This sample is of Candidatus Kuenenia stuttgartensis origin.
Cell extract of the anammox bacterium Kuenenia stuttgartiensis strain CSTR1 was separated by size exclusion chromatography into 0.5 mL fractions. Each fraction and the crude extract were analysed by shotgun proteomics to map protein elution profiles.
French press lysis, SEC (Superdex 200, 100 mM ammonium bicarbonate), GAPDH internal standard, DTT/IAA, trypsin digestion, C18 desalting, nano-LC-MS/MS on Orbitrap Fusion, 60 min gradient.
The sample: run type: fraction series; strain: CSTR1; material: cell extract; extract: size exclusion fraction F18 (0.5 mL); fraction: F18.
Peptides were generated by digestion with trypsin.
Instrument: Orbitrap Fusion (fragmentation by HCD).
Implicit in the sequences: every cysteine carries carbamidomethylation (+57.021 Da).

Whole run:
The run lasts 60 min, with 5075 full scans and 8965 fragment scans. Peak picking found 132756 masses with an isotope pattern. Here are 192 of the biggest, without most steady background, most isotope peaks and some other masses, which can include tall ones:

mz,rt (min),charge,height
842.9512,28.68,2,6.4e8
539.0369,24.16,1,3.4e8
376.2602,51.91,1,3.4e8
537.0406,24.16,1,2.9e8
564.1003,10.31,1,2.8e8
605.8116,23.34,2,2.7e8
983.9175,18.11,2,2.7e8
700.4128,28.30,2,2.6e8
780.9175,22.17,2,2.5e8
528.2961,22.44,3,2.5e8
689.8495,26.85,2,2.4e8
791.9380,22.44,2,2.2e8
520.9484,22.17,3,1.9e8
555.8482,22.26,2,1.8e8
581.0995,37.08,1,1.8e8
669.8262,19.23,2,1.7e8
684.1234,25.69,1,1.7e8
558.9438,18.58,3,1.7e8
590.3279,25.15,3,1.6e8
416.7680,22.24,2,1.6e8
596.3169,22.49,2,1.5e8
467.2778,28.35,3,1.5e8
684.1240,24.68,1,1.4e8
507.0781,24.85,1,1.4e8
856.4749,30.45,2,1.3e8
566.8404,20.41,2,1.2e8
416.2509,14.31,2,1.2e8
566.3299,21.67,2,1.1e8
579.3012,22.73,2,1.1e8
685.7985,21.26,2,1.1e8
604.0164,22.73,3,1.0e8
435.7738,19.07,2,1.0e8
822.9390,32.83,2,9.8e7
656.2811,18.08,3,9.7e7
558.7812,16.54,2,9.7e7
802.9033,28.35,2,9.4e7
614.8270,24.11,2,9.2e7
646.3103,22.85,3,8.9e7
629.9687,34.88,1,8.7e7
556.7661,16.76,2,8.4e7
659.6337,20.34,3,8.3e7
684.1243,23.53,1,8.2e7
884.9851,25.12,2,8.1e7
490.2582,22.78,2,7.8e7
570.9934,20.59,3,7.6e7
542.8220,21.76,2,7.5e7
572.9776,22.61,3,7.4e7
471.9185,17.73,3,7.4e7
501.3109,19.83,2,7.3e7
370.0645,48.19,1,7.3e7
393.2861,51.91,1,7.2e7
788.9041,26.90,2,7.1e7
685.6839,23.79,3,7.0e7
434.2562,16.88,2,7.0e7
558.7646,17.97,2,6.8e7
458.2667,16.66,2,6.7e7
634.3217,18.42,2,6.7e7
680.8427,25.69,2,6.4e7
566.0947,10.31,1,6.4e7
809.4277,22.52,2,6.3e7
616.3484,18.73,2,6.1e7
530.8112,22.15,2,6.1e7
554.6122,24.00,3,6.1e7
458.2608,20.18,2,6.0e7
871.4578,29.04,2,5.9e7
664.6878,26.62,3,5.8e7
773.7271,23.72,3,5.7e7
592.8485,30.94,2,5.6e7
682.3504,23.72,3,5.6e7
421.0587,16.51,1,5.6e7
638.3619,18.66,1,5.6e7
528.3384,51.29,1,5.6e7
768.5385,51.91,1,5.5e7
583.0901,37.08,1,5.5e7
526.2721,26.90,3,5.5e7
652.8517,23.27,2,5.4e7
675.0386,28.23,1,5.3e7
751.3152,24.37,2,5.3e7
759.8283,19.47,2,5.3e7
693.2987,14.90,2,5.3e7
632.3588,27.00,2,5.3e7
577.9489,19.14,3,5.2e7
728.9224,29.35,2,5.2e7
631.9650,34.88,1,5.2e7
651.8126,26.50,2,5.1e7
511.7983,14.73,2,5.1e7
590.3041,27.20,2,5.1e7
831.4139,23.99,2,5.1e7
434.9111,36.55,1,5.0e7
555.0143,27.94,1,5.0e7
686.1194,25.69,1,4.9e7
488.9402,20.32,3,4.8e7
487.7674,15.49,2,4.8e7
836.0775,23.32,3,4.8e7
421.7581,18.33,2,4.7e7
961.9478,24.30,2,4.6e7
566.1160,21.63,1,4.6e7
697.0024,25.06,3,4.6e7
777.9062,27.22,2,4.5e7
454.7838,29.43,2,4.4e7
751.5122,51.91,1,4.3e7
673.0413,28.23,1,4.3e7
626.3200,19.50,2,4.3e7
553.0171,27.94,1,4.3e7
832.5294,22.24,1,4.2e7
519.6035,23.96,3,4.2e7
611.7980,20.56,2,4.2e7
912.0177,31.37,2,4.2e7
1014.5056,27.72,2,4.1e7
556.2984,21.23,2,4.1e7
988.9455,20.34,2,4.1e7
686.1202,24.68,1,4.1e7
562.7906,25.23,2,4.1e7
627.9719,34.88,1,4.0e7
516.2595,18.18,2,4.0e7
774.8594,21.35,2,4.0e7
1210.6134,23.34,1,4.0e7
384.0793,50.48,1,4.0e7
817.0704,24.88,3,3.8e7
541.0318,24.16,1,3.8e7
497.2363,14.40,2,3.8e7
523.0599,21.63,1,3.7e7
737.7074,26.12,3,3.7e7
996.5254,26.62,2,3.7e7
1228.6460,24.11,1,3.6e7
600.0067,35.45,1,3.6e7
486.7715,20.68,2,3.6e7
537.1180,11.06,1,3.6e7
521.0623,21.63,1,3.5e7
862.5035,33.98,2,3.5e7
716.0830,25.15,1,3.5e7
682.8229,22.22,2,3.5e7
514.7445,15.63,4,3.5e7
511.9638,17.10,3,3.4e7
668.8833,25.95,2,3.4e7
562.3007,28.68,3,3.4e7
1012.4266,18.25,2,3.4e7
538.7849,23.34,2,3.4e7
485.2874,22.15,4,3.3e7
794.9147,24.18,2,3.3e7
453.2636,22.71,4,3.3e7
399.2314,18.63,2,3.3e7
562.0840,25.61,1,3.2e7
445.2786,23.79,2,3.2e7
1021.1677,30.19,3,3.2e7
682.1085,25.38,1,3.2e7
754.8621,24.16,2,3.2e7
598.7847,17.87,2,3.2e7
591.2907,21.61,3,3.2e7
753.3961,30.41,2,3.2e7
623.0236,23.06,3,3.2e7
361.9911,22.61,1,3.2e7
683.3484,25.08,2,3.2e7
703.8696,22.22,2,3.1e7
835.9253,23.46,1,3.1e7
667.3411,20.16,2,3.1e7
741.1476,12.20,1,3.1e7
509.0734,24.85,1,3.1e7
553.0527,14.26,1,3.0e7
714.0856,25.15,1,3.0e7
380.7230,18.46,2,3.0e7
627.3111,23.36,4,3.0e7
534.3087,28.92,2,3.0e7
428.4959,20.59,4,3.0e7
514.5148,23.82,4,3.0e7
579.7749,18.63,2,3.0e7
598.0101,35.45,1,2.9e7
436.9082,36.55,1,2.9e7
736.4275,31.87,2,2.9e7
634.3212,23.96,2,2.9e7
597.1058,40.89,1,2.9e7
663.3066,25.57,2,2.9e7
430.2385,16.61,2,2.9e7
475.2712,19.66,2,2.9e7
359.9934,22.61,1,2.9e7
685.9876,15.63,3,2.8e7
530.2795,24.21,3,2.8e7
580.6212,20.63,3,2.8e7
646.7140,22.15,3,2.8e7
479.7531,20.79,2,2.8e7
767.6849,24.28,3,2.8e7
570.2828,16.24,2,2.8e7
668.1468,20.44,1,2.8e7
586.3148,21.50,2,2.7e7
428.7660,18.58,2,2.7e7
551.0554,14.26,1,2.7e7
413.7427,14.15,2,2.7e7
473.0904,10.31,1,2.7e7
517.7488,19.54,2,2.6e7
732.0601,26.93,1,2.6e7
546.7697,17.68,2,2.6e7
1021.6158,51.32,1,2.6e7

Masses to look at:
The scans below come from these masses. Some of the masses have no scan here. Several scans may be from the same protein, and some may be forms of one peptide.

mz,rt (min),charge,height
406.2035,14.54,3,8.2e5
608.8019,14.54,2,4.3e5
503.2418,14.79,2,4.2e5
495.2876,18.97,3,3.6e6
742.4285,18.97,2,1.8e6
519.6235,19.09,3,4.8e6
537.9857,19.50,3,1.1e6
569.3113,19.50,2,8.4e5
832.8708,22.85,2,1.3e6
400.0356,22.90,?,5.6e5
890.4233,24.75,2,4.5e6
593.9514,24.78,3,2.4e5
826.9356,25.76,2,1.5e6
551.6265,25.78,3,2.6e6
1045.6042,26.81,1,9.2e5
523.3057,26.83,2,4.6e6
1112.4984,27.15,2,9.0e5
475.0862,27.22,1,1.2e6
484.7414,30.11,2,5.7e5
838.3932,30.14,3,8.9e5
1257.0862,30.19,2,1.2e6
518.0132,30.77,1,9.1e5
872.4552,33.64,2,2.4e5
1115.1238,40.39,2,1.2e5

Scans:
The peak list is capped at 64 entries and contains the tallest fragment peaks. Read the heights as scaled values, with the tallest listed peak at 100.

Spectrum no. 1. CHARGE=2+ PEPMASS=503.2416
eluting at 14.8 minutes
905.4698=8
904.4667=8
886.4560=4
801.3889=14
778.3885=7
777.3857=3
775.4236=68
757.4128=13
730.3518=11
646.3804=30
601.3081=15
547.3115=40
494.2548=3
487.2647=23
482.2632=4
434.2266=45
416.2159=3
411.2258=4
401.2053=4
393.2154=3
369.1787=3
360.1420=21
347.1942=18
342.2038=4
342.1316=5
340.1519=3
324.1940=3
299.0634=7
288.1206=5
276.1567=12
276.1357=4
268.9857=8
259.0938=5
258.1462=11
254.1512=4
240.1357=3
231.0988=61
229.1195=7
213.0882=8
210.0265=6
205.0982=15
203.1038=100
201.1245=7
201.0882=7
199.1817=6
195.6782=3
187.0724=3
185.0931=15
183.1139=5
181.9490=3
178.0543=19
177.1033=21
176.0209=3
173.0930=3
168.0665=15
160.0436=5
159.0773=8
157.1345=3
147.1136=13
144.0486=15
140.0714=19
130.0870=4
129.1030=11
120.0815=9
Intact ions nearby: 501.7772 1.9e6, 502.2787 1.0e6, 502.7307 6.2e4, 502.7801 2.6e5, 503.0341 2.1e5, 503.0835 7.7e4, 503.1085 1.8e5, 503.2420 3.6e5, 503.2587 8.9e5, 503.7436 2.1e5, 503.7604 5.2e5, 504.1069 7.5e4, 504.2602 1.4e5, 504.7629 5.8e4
Ion assignments: 487.2647 y4 | 601.3081 y5 +N | 730.3518 y6 +E | 801.3889 y7 +A | 205.0982 b2 +GF | 276.1357 b3 +A | 177.1033 a2 | 120.0815 imm(F)
Putative IDs:
1. GFAENPTNR, probability 0.90
From: NAD/GMP synthase domain-containing protein (kuste2355, Q1Q698, Kuenenia stuttgartiensis)
Apparently also in the isolation window: TEEVLSAEK (2+, m/z 503.26): 147.1136 y1 | 231.0988 b2 | 276.1567 y2 | 347.1942 y3 | 360.1420 b3 | 434.2266 y4 | 547.3115 y5 | 646.3804 y6 | 775.4236 y7 | 904.4667 y8

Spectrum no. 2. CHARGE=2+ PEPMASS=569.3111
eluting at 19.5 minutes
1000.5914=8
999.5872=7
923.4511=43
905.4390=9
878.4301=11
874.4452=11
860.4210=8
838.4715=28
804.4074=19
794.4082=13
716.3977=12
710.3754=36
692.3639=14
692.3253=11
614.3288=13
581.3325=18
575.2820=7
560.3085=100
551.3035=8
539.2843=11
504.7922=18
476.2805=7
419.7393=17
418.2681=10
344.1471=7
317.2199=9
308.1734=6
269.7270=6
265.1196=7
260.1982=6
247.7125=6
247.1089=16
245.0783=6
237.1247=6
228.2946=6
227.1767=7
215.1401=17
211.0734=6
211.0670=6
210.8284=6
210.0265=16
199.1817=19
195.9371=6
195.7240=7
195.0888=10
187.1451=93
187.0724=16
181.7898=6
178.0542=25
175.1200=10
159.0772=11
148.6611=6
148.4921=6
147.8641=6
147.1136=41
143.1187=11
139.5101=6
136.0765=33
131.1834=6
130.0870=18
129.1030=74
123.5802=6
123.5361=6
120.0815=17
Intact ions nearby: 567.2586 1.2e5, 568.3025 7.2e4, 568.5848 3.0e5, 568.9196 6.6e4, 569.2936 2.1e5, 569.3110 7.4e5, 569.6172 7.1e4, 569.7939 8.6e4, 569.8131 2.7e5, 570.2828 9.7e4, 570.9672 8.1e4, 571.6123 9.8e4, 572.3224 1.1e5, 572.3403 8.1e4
Ion assignments: 147.1136 y1 +K | 260.1982 y2 +L | 317.2199 y3 +G | 418.2681 y4 +T | 581.3325 y5 +Y | 710.3754 y6 +E | 838.4715 y7 +K | 419.7393 y7^2 | 476.2805 y8^2 +L | 504.7922 y9^2 +G | 187.0724 b2 +EG | 878.4301 b8 | 129.1030 y1-18 | 130.0870 y1-17 | 692.3639 y6-18 | 539.2843 b5-18 | 860.4210 b8-18 | 159.0772 a2 | 560.3085 prec-18^2 | 237.1247 int(YT-28) | 247.1089 int(YT-18) | 265.1196 int(YT) | 136.0765 imm(Y)
Putative IDs:
1. EGLKEYTGLK, probability 0.99
From: Transcription termination factor Rho (rho, Q1PUV0, Kuenenia stuttgartiensis)

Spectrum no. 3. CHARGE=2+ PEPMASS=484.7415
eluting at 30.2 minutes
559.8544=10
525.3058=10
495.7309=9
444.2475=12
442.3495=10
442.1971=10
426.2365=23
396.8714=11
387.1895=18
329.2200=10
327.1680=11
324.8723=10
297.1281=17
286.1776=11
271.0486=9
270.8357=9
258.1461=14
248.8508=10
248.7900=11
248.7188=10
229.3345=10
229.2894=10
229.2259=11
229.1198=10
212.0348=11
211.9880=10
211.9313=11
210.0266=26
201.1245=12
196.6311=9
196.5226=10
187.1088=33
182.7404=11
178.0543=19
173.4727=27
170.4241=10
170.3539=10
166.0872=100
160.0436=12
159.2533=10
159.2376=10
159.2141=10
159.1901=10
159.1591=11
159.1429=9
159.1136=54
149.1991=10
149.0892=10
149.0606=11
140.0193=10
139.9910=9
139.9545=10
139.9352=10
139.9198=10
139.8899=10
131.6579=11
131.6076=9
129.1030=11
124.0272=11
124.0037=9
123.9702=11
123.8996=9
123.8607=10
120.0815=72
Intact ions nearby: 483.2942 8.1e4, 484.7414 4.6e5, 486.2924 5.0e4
Ion assignments: no ion series assigned
Putative IDs: no reliable match

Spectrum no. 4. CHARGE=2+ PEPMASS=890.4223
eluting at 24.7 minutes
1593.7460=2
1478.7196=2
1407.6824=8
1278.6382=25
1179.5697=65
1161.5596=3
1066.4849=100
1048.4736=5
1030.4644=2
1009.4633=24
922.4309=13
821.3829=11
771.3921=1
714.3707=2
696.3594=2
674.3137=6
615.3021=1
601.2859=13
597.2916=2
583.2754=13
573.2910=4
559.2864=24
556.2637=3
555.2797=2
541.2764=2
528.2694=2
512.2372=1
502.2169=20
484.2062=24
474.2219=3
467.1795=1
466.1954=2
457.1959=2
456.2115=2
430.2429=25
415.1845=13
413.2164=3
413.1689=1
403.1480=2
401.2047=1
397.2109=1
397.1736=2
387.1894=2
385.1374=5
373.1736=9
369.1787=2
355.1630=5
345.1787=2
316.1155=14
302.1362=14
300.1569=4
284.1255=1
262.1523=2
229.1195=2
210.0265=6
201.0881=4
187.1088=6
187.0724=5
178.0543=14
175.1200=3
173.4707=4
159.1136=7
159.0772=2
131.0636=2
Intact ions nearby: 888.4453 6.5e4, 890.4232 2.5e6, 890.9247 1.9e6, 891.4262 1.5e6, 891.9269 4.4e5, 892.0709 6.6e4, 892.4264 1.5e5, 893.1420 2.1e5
Ion assignments: 175.1200 y1 +R | 262.1523 y2 +S | 430.2429 y4 +PA | 559.2864 y5 +E | 674.3137 y6 +D | 821.3829 y7 +F | 922.4309 y8 +T | 1009.4633 y9 +S | 1066.4849 y10 +G | 1179.5697 y11 +I | 1278.6382 y12 +V | 1407.6824 y13 +E | 1478.7196 y14 +A | 1593.7460 y15 +D | 187.1088 b2 +SV | 302.1362 b3 +D | 373.1736 b4 +A | 502.2169 b5 +E | 601.2859 b6 +V | 714.3707 b7 +I | 771.3921 b8 +G | 413.2164 y4-17 | 541.2764 y5-18 | 1048.4736 y10-18 | 1161.5596 y11-18 | 284.1255 b3-18 | 355.1630 b4-18 | 484.2062 b5-18 | 583.2754 b6-18 | 696.3594 b7-18 | 159.1136 a2 | 345.1787 a4 | 474.2219 a5 | 573.2910 a6 | 159.0772 int(AS) | 187.0724 int(DA) | 201.0881 int(AE) | 229.1195 int(EV) | 300.1569 int(AEV) | 316.1155 int(DAE) | 413.1689 int(DEPA) | 415.1845 int(VDAE)
Putative IDs:
1. SVDAEVIGSTFDEPASR, probability 0.99
From: Transcription termination factor Rho (rho, Q1PUV0, Kuenenia stuttgartiensis)

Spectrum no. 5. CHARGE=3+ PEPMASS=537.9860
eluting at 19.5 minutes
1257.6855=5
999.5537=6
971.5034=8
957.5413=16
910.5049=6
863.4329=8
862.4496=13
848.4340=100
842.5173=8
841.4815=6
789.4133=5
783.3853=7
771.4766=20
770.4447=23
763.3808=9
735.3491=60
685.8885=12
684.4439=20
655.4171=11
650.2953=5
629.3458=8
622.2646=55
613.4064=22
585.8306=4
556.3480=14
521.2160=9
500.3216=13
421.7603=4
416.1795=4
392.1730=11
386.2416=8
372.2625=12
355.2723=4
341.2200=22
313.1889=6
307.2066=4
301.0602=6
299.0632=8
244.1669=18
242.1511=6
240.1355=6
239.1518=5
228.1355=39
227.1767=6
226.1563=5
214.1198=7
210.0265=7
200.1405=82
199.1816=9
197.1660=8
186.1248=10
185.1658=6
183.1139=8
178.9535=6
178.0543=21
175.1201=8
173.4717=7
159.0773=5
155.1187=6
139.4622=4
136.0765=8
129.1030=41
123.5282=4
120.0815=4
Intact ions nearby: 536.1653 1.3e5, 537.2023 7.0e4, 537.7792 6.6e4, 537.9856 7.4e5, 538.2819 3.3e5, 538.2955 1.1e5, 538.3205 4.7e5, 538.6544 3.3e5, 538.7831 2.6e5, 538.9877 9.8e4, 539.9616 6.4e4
Ion assignments: 244.1669 y2 +PK | 372.2625 y3 +K | 500.3216 y4 +Q | 613.4064 y5 +L | 307.2066 y5^2 | 684.4439 y6 +A | 771.4766 y7 +S | 386.2416 y7^2 | 842.5173 y8 +A | 421.7603 y8^2 | 957.5413 y9 +D | 585.8306 y12^2 +GGV | 1257.6855 y13 +S | 629.3458 y13^2 | 685.8885 y14^2 +L | 355.2723 b3 +KIL | 556.3480 b6 +SGG | 655.4171 b7 +V | 770.4447 b8 +D | 841.4815 b9 +A | 999.5537 b11 +SA | 129.1030 y1-18 | 226.1563 y2-18 | 242.1511 y4-17^2 | 910.5049 b10-18 | 214.1198 int(GGV) | 313.1889 int(ALQ)
Putative IDs:
1. KILSGGVDASALQKPK, probability 0.99
From: Transcription termination factor Rho (rho, Q1PUV0, Kuenenia stuttgartiensis)

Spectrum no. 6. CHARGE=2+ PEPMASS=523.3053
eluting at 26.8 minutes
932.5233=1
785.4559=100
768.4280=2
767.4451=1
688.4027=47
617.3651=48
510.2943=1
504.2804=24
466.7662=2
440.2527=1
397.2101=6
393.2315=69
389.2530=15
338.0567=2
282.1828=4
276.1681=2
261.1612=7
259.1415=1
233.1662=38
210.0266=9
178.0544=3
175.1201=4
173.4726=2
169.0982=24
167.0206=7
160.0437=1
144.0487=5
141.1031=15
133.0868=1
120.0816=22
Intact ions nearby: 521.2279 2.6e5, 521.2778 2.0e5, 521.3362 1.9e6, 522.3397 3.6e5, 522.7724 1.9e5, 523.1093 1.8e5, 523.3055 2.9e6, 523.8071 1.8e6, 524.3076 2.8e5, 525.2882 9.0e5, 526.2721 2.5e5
Ion assignments: 175.1201 y1 +R | 276.1681 y2 +T | 389.2530 y3 +I | 504.2804 y4 +D | 617.3651 y5 +I | 688.4027 y6 +A | 785.4559 y7 +P | 393.2315 y7^2 | 932.5233 y8 +F | 466.7662 y8^2 | 261.1612 b2 +LF | 259.1415 y2-17 | 767.4451 y7-18 | 768.4280 y7-17 | 233.1662 a2 | 141.1031 int(PA-28) | 169.0982 int(PA) | 282.1828 int(PAI) | 397.2101 int(PAID) | 510.2943 int(PAIDI) | 120.0816 imm(F)
Putative IDs:
1. LFPAIDITR, probability 0.99
From: Transcription termination factor Rho (rho, Q1PUV0, Kuenenia stuttgartiensis)

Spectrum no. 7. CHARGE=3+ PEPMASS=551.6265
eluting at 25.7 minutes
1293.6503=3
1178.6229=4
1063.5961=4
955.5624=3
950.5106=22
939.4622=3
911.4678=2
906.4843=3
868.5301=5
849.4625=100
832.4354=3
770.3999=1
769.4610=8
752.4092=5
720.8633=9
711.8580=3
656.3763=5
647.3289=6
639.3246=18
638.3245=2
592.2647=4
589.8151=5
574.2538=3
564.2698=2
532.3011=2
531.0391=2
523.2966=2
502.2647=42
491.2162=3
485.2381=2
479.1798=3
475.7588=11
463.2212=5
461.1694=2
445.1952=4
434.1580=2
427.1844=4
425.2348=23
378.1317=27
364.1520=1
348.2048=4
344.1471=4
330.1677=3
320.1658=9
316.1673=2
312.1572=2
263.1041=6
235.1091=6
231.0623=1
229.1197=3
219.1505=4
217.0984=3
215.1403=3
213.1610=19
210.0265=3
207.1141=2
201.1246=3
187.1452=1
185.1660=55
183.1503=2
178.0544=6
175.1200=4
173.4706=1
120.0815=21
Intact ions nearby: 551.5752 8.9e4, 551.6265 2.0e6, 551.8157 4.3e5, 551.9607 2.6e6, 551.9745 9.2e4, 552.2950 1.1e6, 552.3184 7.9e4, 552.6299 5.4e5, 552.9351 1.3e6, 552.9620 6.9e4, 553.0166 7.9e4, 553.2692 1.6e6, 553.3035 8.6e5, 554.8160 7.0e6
Ion assignments: 175.1200 y1 +R | 502.2647 y4 +PTE | 639.3246 y5 +H | 320.1658 y5^2 | 752.4092 y6 +L | 849.4625 y7 +P | 425.2348 y7^2 | 950.5106 y8 +T | 475.7588 y8^2 | 1063.5961 y9 +L | 532.3011 y9^2 | 1178.6229 y10 +D | 589.8151 y10^2 | 1293.6503 y11 +D | 647.3289 y11^2 | 720.8633 y12^2 +F | 770.3999 y13^2 +V | 213.1610 b2 +IV | 485.2381 y4-17 | 832.4354 y7-17 | 523.2966 y9-18^2 | 638.3245 y11-18^2 | 711.8580 y12-18^2 | 185.1660 a2 | 187.1452 int(LT-28) | 201.1246 int(DL-28) | 215.1403 int(LT) | 229.1197 int(DL) | 231.0623 int(DD) | 235.1091 int(FD-28) | 263.1041 int(FD) | 312.1572 int(DLT-18) | 330.1677 int(DLT) | 344.1471 int(DDL) | 348.2048 int(PLH) | 378.1317 int(FDD) | 445.1952 int(DDLT) | 491.2162 int(FDDL) | 120.0815 imm(F)
Putative IDs:
1. IVFDDLTPLHPTER, probability 0.99
From: Transcription termination factor Rho (rho, Q1PUV0, Kuenenia stuttgartiensis)

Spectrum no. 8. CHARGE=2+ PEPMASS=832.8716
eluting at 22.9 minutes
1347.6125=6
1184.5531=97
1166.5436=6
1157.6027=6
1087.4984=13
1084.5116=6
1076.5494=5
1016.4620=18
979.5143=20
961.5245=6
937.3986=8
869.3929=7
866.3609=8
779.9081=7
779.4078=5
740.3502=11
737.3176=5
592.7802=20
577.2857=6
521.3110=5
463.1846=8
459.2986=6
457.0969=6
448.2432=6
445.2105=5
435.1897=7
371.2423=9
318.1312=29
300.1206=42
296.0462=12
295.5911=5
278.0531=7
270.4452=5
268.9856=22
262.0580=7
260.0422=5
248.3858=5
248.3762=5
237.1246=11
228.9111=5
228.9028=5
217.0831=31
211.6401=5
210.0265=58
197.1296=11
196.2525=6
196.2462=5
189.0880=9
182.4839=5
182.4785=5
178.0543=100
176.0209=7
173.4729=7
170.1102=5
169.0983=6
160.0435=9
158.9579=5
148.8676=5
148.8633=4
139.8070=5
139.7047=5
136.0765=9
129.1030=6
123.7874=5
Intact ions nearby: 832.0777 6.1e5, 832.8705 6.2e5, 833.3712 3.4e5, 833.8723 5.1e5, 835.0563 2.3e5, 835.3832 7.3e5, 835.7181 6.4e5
Ion assignments: 448.2432 y4 | 577.2857 y5 +E | 740.3502 y6 +Y | 869.3929 y7 +E | 1016.4620 y8 +F | 1087.4984 y9 +A | 1184.5531 y10 +P | 592.7802 y10^2 | 1347.6125 y11 +Y | 217.0831 b2 +SE | 318.1312 b3 +T | 129.1030 y1-18 | 1166.5436 y10-18 | 300.1206 b3-18 | 463.1846 b4-18 | 189.0880 a2 | 169.0983 int(PA) | 445.2105 int(PAFE) | 737.3176 int(PAFEYE) | 136.0765 imm(Y)
Putative IDs:
1. SETYPAFEYEEATK, probability 0.99
From: NAD/GMP synthase domain-containing protein (kuste2355, Q1Q698, Kuenenia stuttgartiensis)

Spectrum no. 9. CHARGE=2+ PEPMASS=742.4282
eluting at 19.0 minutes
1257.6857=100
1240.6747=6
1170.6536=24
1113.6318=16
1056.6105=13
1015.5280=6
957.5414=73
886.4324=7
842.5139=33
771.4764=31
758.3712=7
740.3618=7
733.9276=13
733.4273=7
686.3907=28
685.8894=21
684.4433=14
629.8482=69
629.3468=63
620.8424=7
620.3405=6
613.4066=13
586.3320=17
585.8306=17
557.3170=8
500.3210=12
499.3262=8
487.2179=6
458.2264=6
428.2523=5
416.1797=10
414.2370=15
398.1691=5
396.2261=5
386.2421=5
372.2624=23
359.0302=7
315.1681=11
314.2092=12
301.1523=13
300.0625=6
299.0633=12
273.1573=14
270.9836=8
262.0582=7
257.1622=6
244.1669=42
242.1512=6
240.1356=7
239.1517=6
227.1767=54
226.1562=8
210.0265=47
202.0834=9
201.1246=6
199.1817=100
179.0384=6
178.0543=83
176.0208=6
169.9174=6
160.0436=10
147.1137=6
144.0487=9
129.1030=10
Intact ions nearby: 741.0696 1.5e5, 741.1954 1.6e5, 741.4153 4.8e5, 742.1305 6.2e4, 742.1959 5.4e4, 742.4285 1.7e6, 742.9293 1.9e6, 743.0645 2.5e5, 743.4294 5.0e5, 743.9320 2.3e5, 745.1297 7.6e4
Against scan 5, the neutral mass is about 128.09 Da lighter. Shared peaks include that scan's y7, y7^2, y8, y9, y12^2, y13, y13^2 and y14^2. Shifted by that mass: scan 5's b3 to 227.1767 (b2 here), b6 to 428.2523 (b5 here).
Ion assignments: 147.1137 y1 +K | 244.1669 y2 +P | 372.2624 y3 +K | 500.3210 y4 +Q | 613.4066 y5 +L | 684.4433 y6 +A | 771.4764 y7 +S | 386.2421 y7^2 | 842.5139 y8 +A | 957.5414 y9 +D | 1056.6105 y10 +V | 1113.6318 y11 +G | 557.3170 y11^2 | 1170.6536 y12 +G | 585.8306 y12^2 | 1257.6857 y13 +S | 629.3468 y13^2 | 685.8894 y14^2 +L | 227.1767 b2 +IL | 314.2092 b3 +S | 428.2523 b5 +GG | 129.1030 y1-18 | 226.1562 y2-18 | 620.3405 y13-18^2 | 199.1817 a2 | 733.4273 prec-18^2 | 201.1246 int(LS) | 202.0834 int(SGG) | 242.1512 int(LQ) | 257.1622 int(QK) | 301.1523 int(SGGV) | 315.1681 int(LSGG) | 586.3320 y12^2 M+1 | 620.8424 y13-18^2 M+1 | 629.8482 y13^2 M+1 | 686.3907 y14^2 M+1
Putative IDs:
1. ILSGGVDASALQKPK, probability 0.99
From: Transcription termination factor Rho (rho, Q1PUV0, Kuenenia stuttgartiensis)

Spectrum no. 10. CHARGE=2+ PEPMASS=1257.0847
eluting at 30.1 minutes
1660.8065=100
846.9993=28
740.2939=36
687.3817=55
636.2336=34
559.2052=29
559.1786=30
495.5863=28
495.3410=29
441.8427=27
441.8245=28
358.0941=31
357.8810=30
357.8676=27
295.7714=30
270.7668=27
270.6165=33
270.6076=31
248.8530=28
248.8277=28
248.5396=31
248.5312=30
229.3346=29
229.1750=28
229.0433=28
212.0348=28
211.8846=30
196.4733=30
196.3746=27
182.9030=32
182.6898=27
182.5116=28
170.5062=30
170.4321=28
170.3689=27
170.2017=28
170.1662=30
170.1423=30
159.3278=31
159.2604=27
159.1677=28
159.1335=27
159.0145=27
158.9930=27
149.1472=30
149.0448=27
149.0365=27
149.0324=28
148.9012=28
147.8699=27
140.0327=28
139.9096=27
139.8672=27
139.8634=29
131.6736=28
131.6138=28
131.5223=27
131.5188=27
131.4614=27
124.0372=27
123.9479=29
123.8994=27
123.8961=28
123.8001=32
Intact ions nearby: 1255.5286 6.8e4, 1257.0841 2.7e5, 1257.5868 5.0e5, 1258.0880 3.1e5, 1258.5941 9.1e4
Ion assignments: 687.3817 y6 | 1660.8065 y14 | 740.2939 b6 | 559.2052 b5-18
Putative IDs:
1. SPDYNYLPCPDDIYISPSQIR, probability 0.60
From: Transcription termination factor Rho (rho, Q1PUV0, Kuenenia stuttgartiensis), if the peptide is right

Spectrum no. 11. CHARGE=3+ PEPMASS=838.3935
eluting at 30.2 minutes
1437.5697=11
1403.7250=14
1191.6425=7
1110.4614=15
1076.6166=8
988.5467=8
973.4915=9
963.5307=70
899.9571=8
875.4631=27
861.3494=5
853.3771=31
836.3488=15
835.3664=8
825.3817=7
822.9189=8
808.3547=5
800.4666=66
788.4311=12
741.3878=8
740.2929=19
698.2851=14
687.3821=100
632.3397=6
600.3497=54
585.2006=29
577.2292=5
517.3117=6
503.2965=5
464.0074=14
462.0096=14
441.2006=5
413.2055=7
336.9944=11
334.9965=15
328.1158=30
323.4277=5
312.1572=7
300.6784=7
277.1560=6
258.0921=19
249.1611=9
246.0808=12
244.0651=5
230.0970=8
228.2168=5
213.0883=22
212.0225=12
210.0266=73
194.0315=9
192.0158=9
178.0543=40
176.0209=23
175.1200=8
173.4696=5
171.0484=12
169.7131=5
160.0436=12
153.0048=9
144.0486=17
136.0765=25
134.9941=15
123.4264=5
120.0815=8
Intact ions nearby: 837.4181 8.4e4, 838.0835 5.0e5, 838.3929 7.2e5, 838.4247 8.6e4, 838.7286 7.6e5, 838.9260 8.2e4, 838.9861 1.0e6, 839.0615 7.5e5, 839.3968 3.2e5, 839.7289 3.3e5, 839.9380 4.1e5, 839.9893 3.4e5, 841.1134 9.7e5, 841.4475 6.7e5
Ion assignments: 175.1200 y1 +R | 503.2965 y4 +SQI | 600.3497 y5 +P | 300.6784 y5^2 | 687.3821 y6 +S | 800.4666 y7 +I | 963.5307 y8 +Y | 1076.6166 y9 +I | 1191.6425 y10 +D | 1403.7250 y12 +PD | 577.2292 b5 | 740.2929 b6 +Y | 853.3771 b7 +L | 1110.4614 b9 +PC | 1437.5697 b12 +PDD | 835.3664 b7-18 | 836.3488 b7-17 | 825.3817 a7 | 213.0883 int(PD) | 230.0970 int(PC-28) | 249.1611 int(YL-28) | 258.0921 int(PC) | 277.1560 int(YL) | 328.1158 int(PDD) | 441.2006 int(PDDI) | 585.2006 int(PCPDD) | 698.2851 int(PCPDDI) | 136.0765 imm(Y)
Putative IDs:
1. SPDYNYLPCPDDIYISPSQIR, probability 0.99
From: Transcription termination factor Rho (rho, Q1PUV0, Kuenenia stuttgartiensis)

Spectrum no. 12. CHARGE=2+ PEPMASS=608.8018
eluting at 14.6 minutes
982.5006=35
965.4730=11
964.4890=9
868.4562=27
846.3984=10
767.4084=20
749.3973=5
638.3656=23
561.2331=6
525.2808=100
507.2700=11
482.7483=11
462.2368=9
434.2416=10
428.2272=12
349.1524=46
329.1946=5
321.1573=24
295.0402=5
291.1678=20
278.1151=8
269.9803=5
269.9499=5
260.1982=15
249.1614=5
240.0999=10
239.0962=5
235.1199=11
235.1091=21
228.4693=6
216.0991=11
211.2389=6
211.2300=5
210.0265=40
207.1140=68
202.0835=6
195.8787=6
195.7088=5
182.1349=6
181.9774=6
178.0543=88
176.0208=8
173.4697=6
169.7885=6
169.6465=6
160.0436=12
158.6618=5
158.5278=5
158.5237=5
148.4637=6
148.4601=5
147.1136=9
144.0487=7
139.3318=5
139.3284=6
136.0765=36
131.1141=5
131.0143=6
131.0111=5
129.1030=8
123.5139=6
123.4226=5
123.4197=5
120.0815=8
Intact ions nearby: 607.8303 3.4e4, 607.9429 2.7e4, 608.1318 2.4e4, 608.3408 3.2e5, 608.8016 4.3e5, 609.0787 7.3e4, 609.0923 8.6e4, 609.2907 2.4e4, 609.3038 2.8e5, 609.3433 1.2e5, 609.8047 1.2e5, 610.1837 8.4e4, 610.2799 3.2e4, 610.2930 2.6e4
Ion assignments: 147.1136 y1 +K | 291.1678 y3 +SG | 428.2272 y4 +H | 525.2808 y5 +P | 638.3656 y6 +I | 767.4084 y7 +E | 868.4562 y8 +T | 982.5006 y9 +N | 235.1091 b2 +AY | 349.1524 b3 +N | 129.1030 y1-18 | 507.2700 y5-18 | 749.3973 y7-18 | 964.4890 y9-18 | 965.4730 y9-17 | 482.7483 y9-18^2 | 561.2331 b5-18 | 207.1140 a2 | 321.1573 a3 | 216.0991 int(NT) | 235.1199 int(PH) | 278.1151 int(YN) | 136.0765 imm(Y)
Putative IDs:
1. AYNTEIPHSGK, probability 0.99
From: Transcription termination factor Rho (rho, Q1PUV0, Kuenenia stuttgartiensis)

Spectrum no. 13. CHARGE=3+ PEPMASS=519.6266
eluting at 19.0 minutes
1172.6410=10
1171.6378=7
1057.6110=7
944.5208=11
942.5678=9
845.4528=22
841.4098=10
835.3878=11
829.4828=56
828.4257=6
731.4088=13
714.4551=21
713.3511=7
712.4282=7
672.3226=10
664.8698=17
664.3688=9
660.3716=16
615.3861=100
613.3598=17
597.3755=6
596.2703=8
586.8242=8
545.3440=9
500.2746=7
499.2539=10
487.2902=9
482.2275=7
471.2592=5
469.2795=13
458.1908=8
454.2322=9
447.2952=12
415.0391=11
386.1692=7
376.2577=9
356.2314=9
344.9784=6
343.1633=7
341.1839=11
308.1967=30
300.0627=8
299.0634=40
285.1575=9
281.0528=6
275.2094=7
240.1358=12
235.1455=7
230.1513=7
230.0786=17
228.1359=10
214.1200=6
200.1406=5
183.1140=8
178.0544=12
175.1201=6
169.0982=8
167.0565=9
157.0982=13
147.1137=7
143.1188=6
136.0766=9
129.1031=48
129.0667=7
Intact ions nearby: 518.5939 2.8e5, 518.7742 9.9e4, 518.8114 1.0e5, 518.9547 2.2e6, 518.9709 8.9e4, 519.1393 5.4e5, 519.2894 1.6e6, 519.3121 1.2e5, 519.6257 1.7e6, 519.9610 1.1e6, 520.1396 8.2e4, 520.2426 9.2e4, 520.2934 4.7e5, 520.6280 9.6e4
Ion assignments: 175.1201 y1 +R | 545.3440 y4 +EIK | 660.3716 y5 +D | 731.4088 y6 +A | 845.4528 y7 +N | 944.5208 y8 +V | 1057.6110 y9 +I | 500.2746 b4 | 613.3598 b5 +I | 712.4282 b6 +V | 200.1406 y3-17^2 | 828.4257 y7-17 | 240.1358 b2-18 | 230.1513 a2
Putative IDs:
1. KEELIVNADEIKR, probability 0.99
From: Transcription termination factor Rho (rho, Q1PUV0, Kuenenia stuttgartiensis)
Apparently also in the isolation window: AGVGVDNIDVPAATKK (3+, m/z 518.95): 129.0667 b2 | 147.1137 y1 | 228.1359 b3 | 275.2094 y2 | 285.1575 b4 | 376.2577 y3 | 447.2952 y4 | 499.2539 b6 | 615.3861 y6 | 714.4551 y7 | 829.4828 y8 | 841.4098 b9 | 942.5678 y9 | 1171.6378 y11

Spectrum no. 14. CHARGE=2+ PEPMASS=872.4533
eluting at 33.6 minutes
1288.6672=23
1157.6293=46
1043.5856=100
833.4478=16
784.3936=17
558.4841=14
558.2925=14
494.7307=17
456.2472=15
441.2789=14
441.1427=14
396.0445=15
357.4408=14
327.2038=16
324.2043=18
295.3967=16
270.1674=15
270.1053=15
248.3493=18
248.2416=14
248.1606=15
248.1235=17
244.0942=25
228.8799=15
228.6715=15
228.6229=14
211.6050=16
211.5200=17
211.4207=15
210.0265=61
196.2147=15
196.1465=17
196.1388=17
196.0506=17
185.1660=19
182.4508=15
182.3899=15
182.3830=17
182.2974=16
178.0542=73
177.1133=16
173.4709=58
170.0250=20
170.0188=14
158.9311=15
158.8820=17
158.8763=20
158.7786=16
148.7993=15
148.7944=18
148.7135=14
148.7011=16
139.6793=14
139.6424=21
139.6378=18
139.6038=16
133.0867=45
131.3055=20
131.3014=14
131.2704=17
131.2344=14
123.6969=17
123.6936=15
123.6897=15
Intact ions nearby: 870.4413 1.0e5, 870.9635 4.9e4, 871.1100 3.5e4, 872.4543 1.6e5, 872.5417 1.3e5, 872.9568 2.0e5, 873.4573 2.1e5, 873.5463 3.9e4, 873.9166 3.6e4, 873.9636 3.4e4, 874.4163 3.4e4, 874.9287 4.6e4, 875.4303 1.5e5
Ion assignments: 833.4478 y7 | 1043.5856 y9 +PI | 1157.6293 y10 +N | 1288.6672 y11 +M | 327.2038 b3 +VLN | 456.2472 b4 +E | 185.1660 a2
Putative IDs:
1. VLNEMNPIEAMELLK, probability 0.90
From: Transcription termination factor Rho (rho, Q1PUV0, Kuenenia stuttgartiensis)

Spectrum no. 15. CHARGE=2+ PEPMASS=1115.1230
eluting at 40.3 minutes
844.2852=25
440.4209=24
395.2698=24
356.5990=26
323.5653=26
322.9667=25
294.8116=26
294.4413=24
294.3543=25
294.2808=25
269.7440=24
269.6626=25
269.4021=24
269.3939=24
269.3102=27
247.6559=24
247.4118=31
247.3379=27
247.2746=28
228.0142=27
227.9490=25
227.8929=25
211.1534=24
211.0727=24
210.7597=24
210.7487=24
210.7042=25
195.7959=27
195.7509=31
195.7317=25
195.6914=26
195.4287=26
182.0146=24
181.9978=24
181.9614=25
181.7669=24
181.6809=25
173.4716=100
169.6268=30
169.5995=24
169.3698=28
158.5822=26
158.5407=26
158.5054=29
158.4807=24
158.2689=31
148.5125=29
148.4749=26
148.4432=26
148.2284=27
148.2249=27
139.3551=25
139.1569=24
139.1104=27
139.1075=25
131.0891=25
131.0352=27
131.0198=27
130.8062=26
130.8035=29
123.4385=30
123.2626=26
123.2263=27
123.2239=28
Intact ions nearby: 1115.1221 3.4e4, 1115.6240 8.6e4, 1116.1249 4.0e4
Ion assignments: no ion series assigned
Putative IDs: unidentified

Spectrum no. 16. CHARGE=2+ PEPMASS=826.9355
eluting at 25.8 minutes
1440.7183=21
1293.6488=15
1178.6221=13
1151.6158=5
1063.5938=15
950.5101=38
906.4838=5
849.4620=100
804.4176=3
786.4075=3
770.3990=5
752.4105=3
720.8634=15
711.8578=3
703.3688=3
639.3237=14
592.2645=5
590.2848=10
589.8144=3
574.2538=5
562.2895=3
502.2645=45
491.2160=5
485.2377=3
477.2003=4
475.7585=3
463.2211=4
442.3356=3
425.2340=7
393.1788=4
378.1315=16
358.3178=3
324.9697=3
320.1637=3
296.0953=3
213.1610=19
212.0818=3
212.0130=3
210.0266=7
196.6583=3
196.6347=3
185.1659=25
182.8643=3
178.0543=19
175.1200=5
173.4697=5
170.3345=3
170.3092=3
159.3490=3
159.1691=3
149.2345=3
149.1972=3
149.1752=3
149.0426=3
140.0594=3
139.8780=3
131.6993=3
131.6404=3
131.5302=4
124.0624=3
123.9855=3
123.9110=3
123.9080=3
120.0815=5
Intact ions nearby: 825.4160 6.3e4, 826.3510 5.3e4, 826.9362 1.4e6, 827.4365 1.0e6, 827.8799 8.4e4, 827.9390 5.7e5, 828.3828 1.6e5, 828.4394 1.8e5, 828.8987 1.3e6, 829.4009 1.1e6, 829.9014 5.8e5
Same neutral mass as scan 7, at another charge and at about the same time. The peaks in common include that scan's y8, y8^2, y9, y10, y10^2, y11, y12^2 and y13^2.
Ion assignments: 175.1200 y1 +R | 502.2645 y4 +PTE | 639.3237 y5 +H | 752.4105 y6 +L | 849.4620 y7 +P | 425.2340 y7^2 | 950.5101 y8 +T | 475.7585 y8^2 | 1063.5938 y9 +L | 1178.6221 y10 +D | 589.8144 y10^2 | 1293.6488 y11 +D | 1440.7183 y12 +F | 720.8634 y12^2 | 770.3990 y13^2 +V | 213.1610 b2 +IV | 590.2848 b5 +FDD | 703.3688 b6 +L | 804.4176 b7 +T | 1151.6158 b10 +PLH | 485.2377 y4-17 | 711.8578 y12-18^2 | 786.4075 b7-18 | 185.1659 a2 | 562.2895 a5 | 378.1315 int(FDD) | 477.2003 int(VFDD) | 491.2160 int(FDDL) | 120.0815 imm(F)
Putative IDs:
1. IVFDDLTPLHPTER, probability 0.99
From: Transcription termination factor Rho (rho, Q1PUV0, Kuenenia stuttgartiensis)

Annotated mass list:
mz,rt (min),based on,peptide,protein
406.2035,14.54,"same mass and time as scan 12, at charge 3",AYNTEIPHSGK,rho
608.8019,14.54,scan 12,AYNTEIPHSGK,rho
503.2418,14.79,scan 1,GFAENPTNR,NAD/GMP synthase domain-containing protein (Q1Q698)
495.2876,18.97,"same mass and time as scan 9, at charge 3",ILSGGVDASALQKPK,rho
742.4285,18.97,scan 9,ILSGGVDASALQKPK,rho
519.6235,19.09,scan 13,KEELIVNADEIKR,rho
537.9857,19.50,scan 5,KILSGGVDASALQKPK,rho
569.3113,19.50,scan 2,EGLKEYTGLK,rho
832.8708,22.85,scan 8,SETYPAFEYEEATK,NAD/GMP synthase domain-containing protein (Q1Q698)
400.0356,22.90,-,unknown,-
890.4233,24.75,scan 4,SVDAEVIGSTFDEPASR,rho
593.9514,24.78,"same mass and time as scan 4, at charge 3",SVDAEVIGSTFDEPASR,rho
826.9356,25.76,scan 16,IVFDDLTPLHPTER,rho
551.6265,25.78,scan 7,IVFDDLTPLHPTER,rho
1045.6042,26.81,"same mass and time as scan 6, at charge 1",LFPAIDITR,rho
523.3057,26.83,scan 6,LFPAIDITR,rho
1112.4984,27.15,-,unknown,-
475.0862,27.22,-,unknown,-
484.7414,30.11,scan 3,unknown,-
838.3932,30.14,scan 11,SPDYNYLPCPDDIYISPSQIR,rho
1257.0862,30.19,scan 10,SPDYNYLPCPDDIYISPSQIR (uncertain),"rho, if the peptide is right"
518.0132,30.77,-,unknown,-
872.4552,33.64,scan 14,VLNEMNPIEAMELLK,rho
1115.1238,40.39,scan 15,unknown,-

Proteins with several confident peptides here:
- Scans 1 and 8: 2 peptides of NAD/GMP synthase domain-containing protein (kuste2355, Q1Q698, Kuenenia stuttgartiensis). These scans cover residues 55-68 and 89-97 of its 272 residues.
- Scans 2, 4, 5, 6, 7, 9, 11, 12, 13, 14 and 16: 10 peptides of Transcription termination factor Rho (rho, Q1PUV0, Kuenenia stuttgartiensis). These scans cover residues 56-65, 102-122, 166-179, 254-270, 305-330, 386-394, 399-411 and 418-432 of its 453 residues. Scan 10 may belong here too.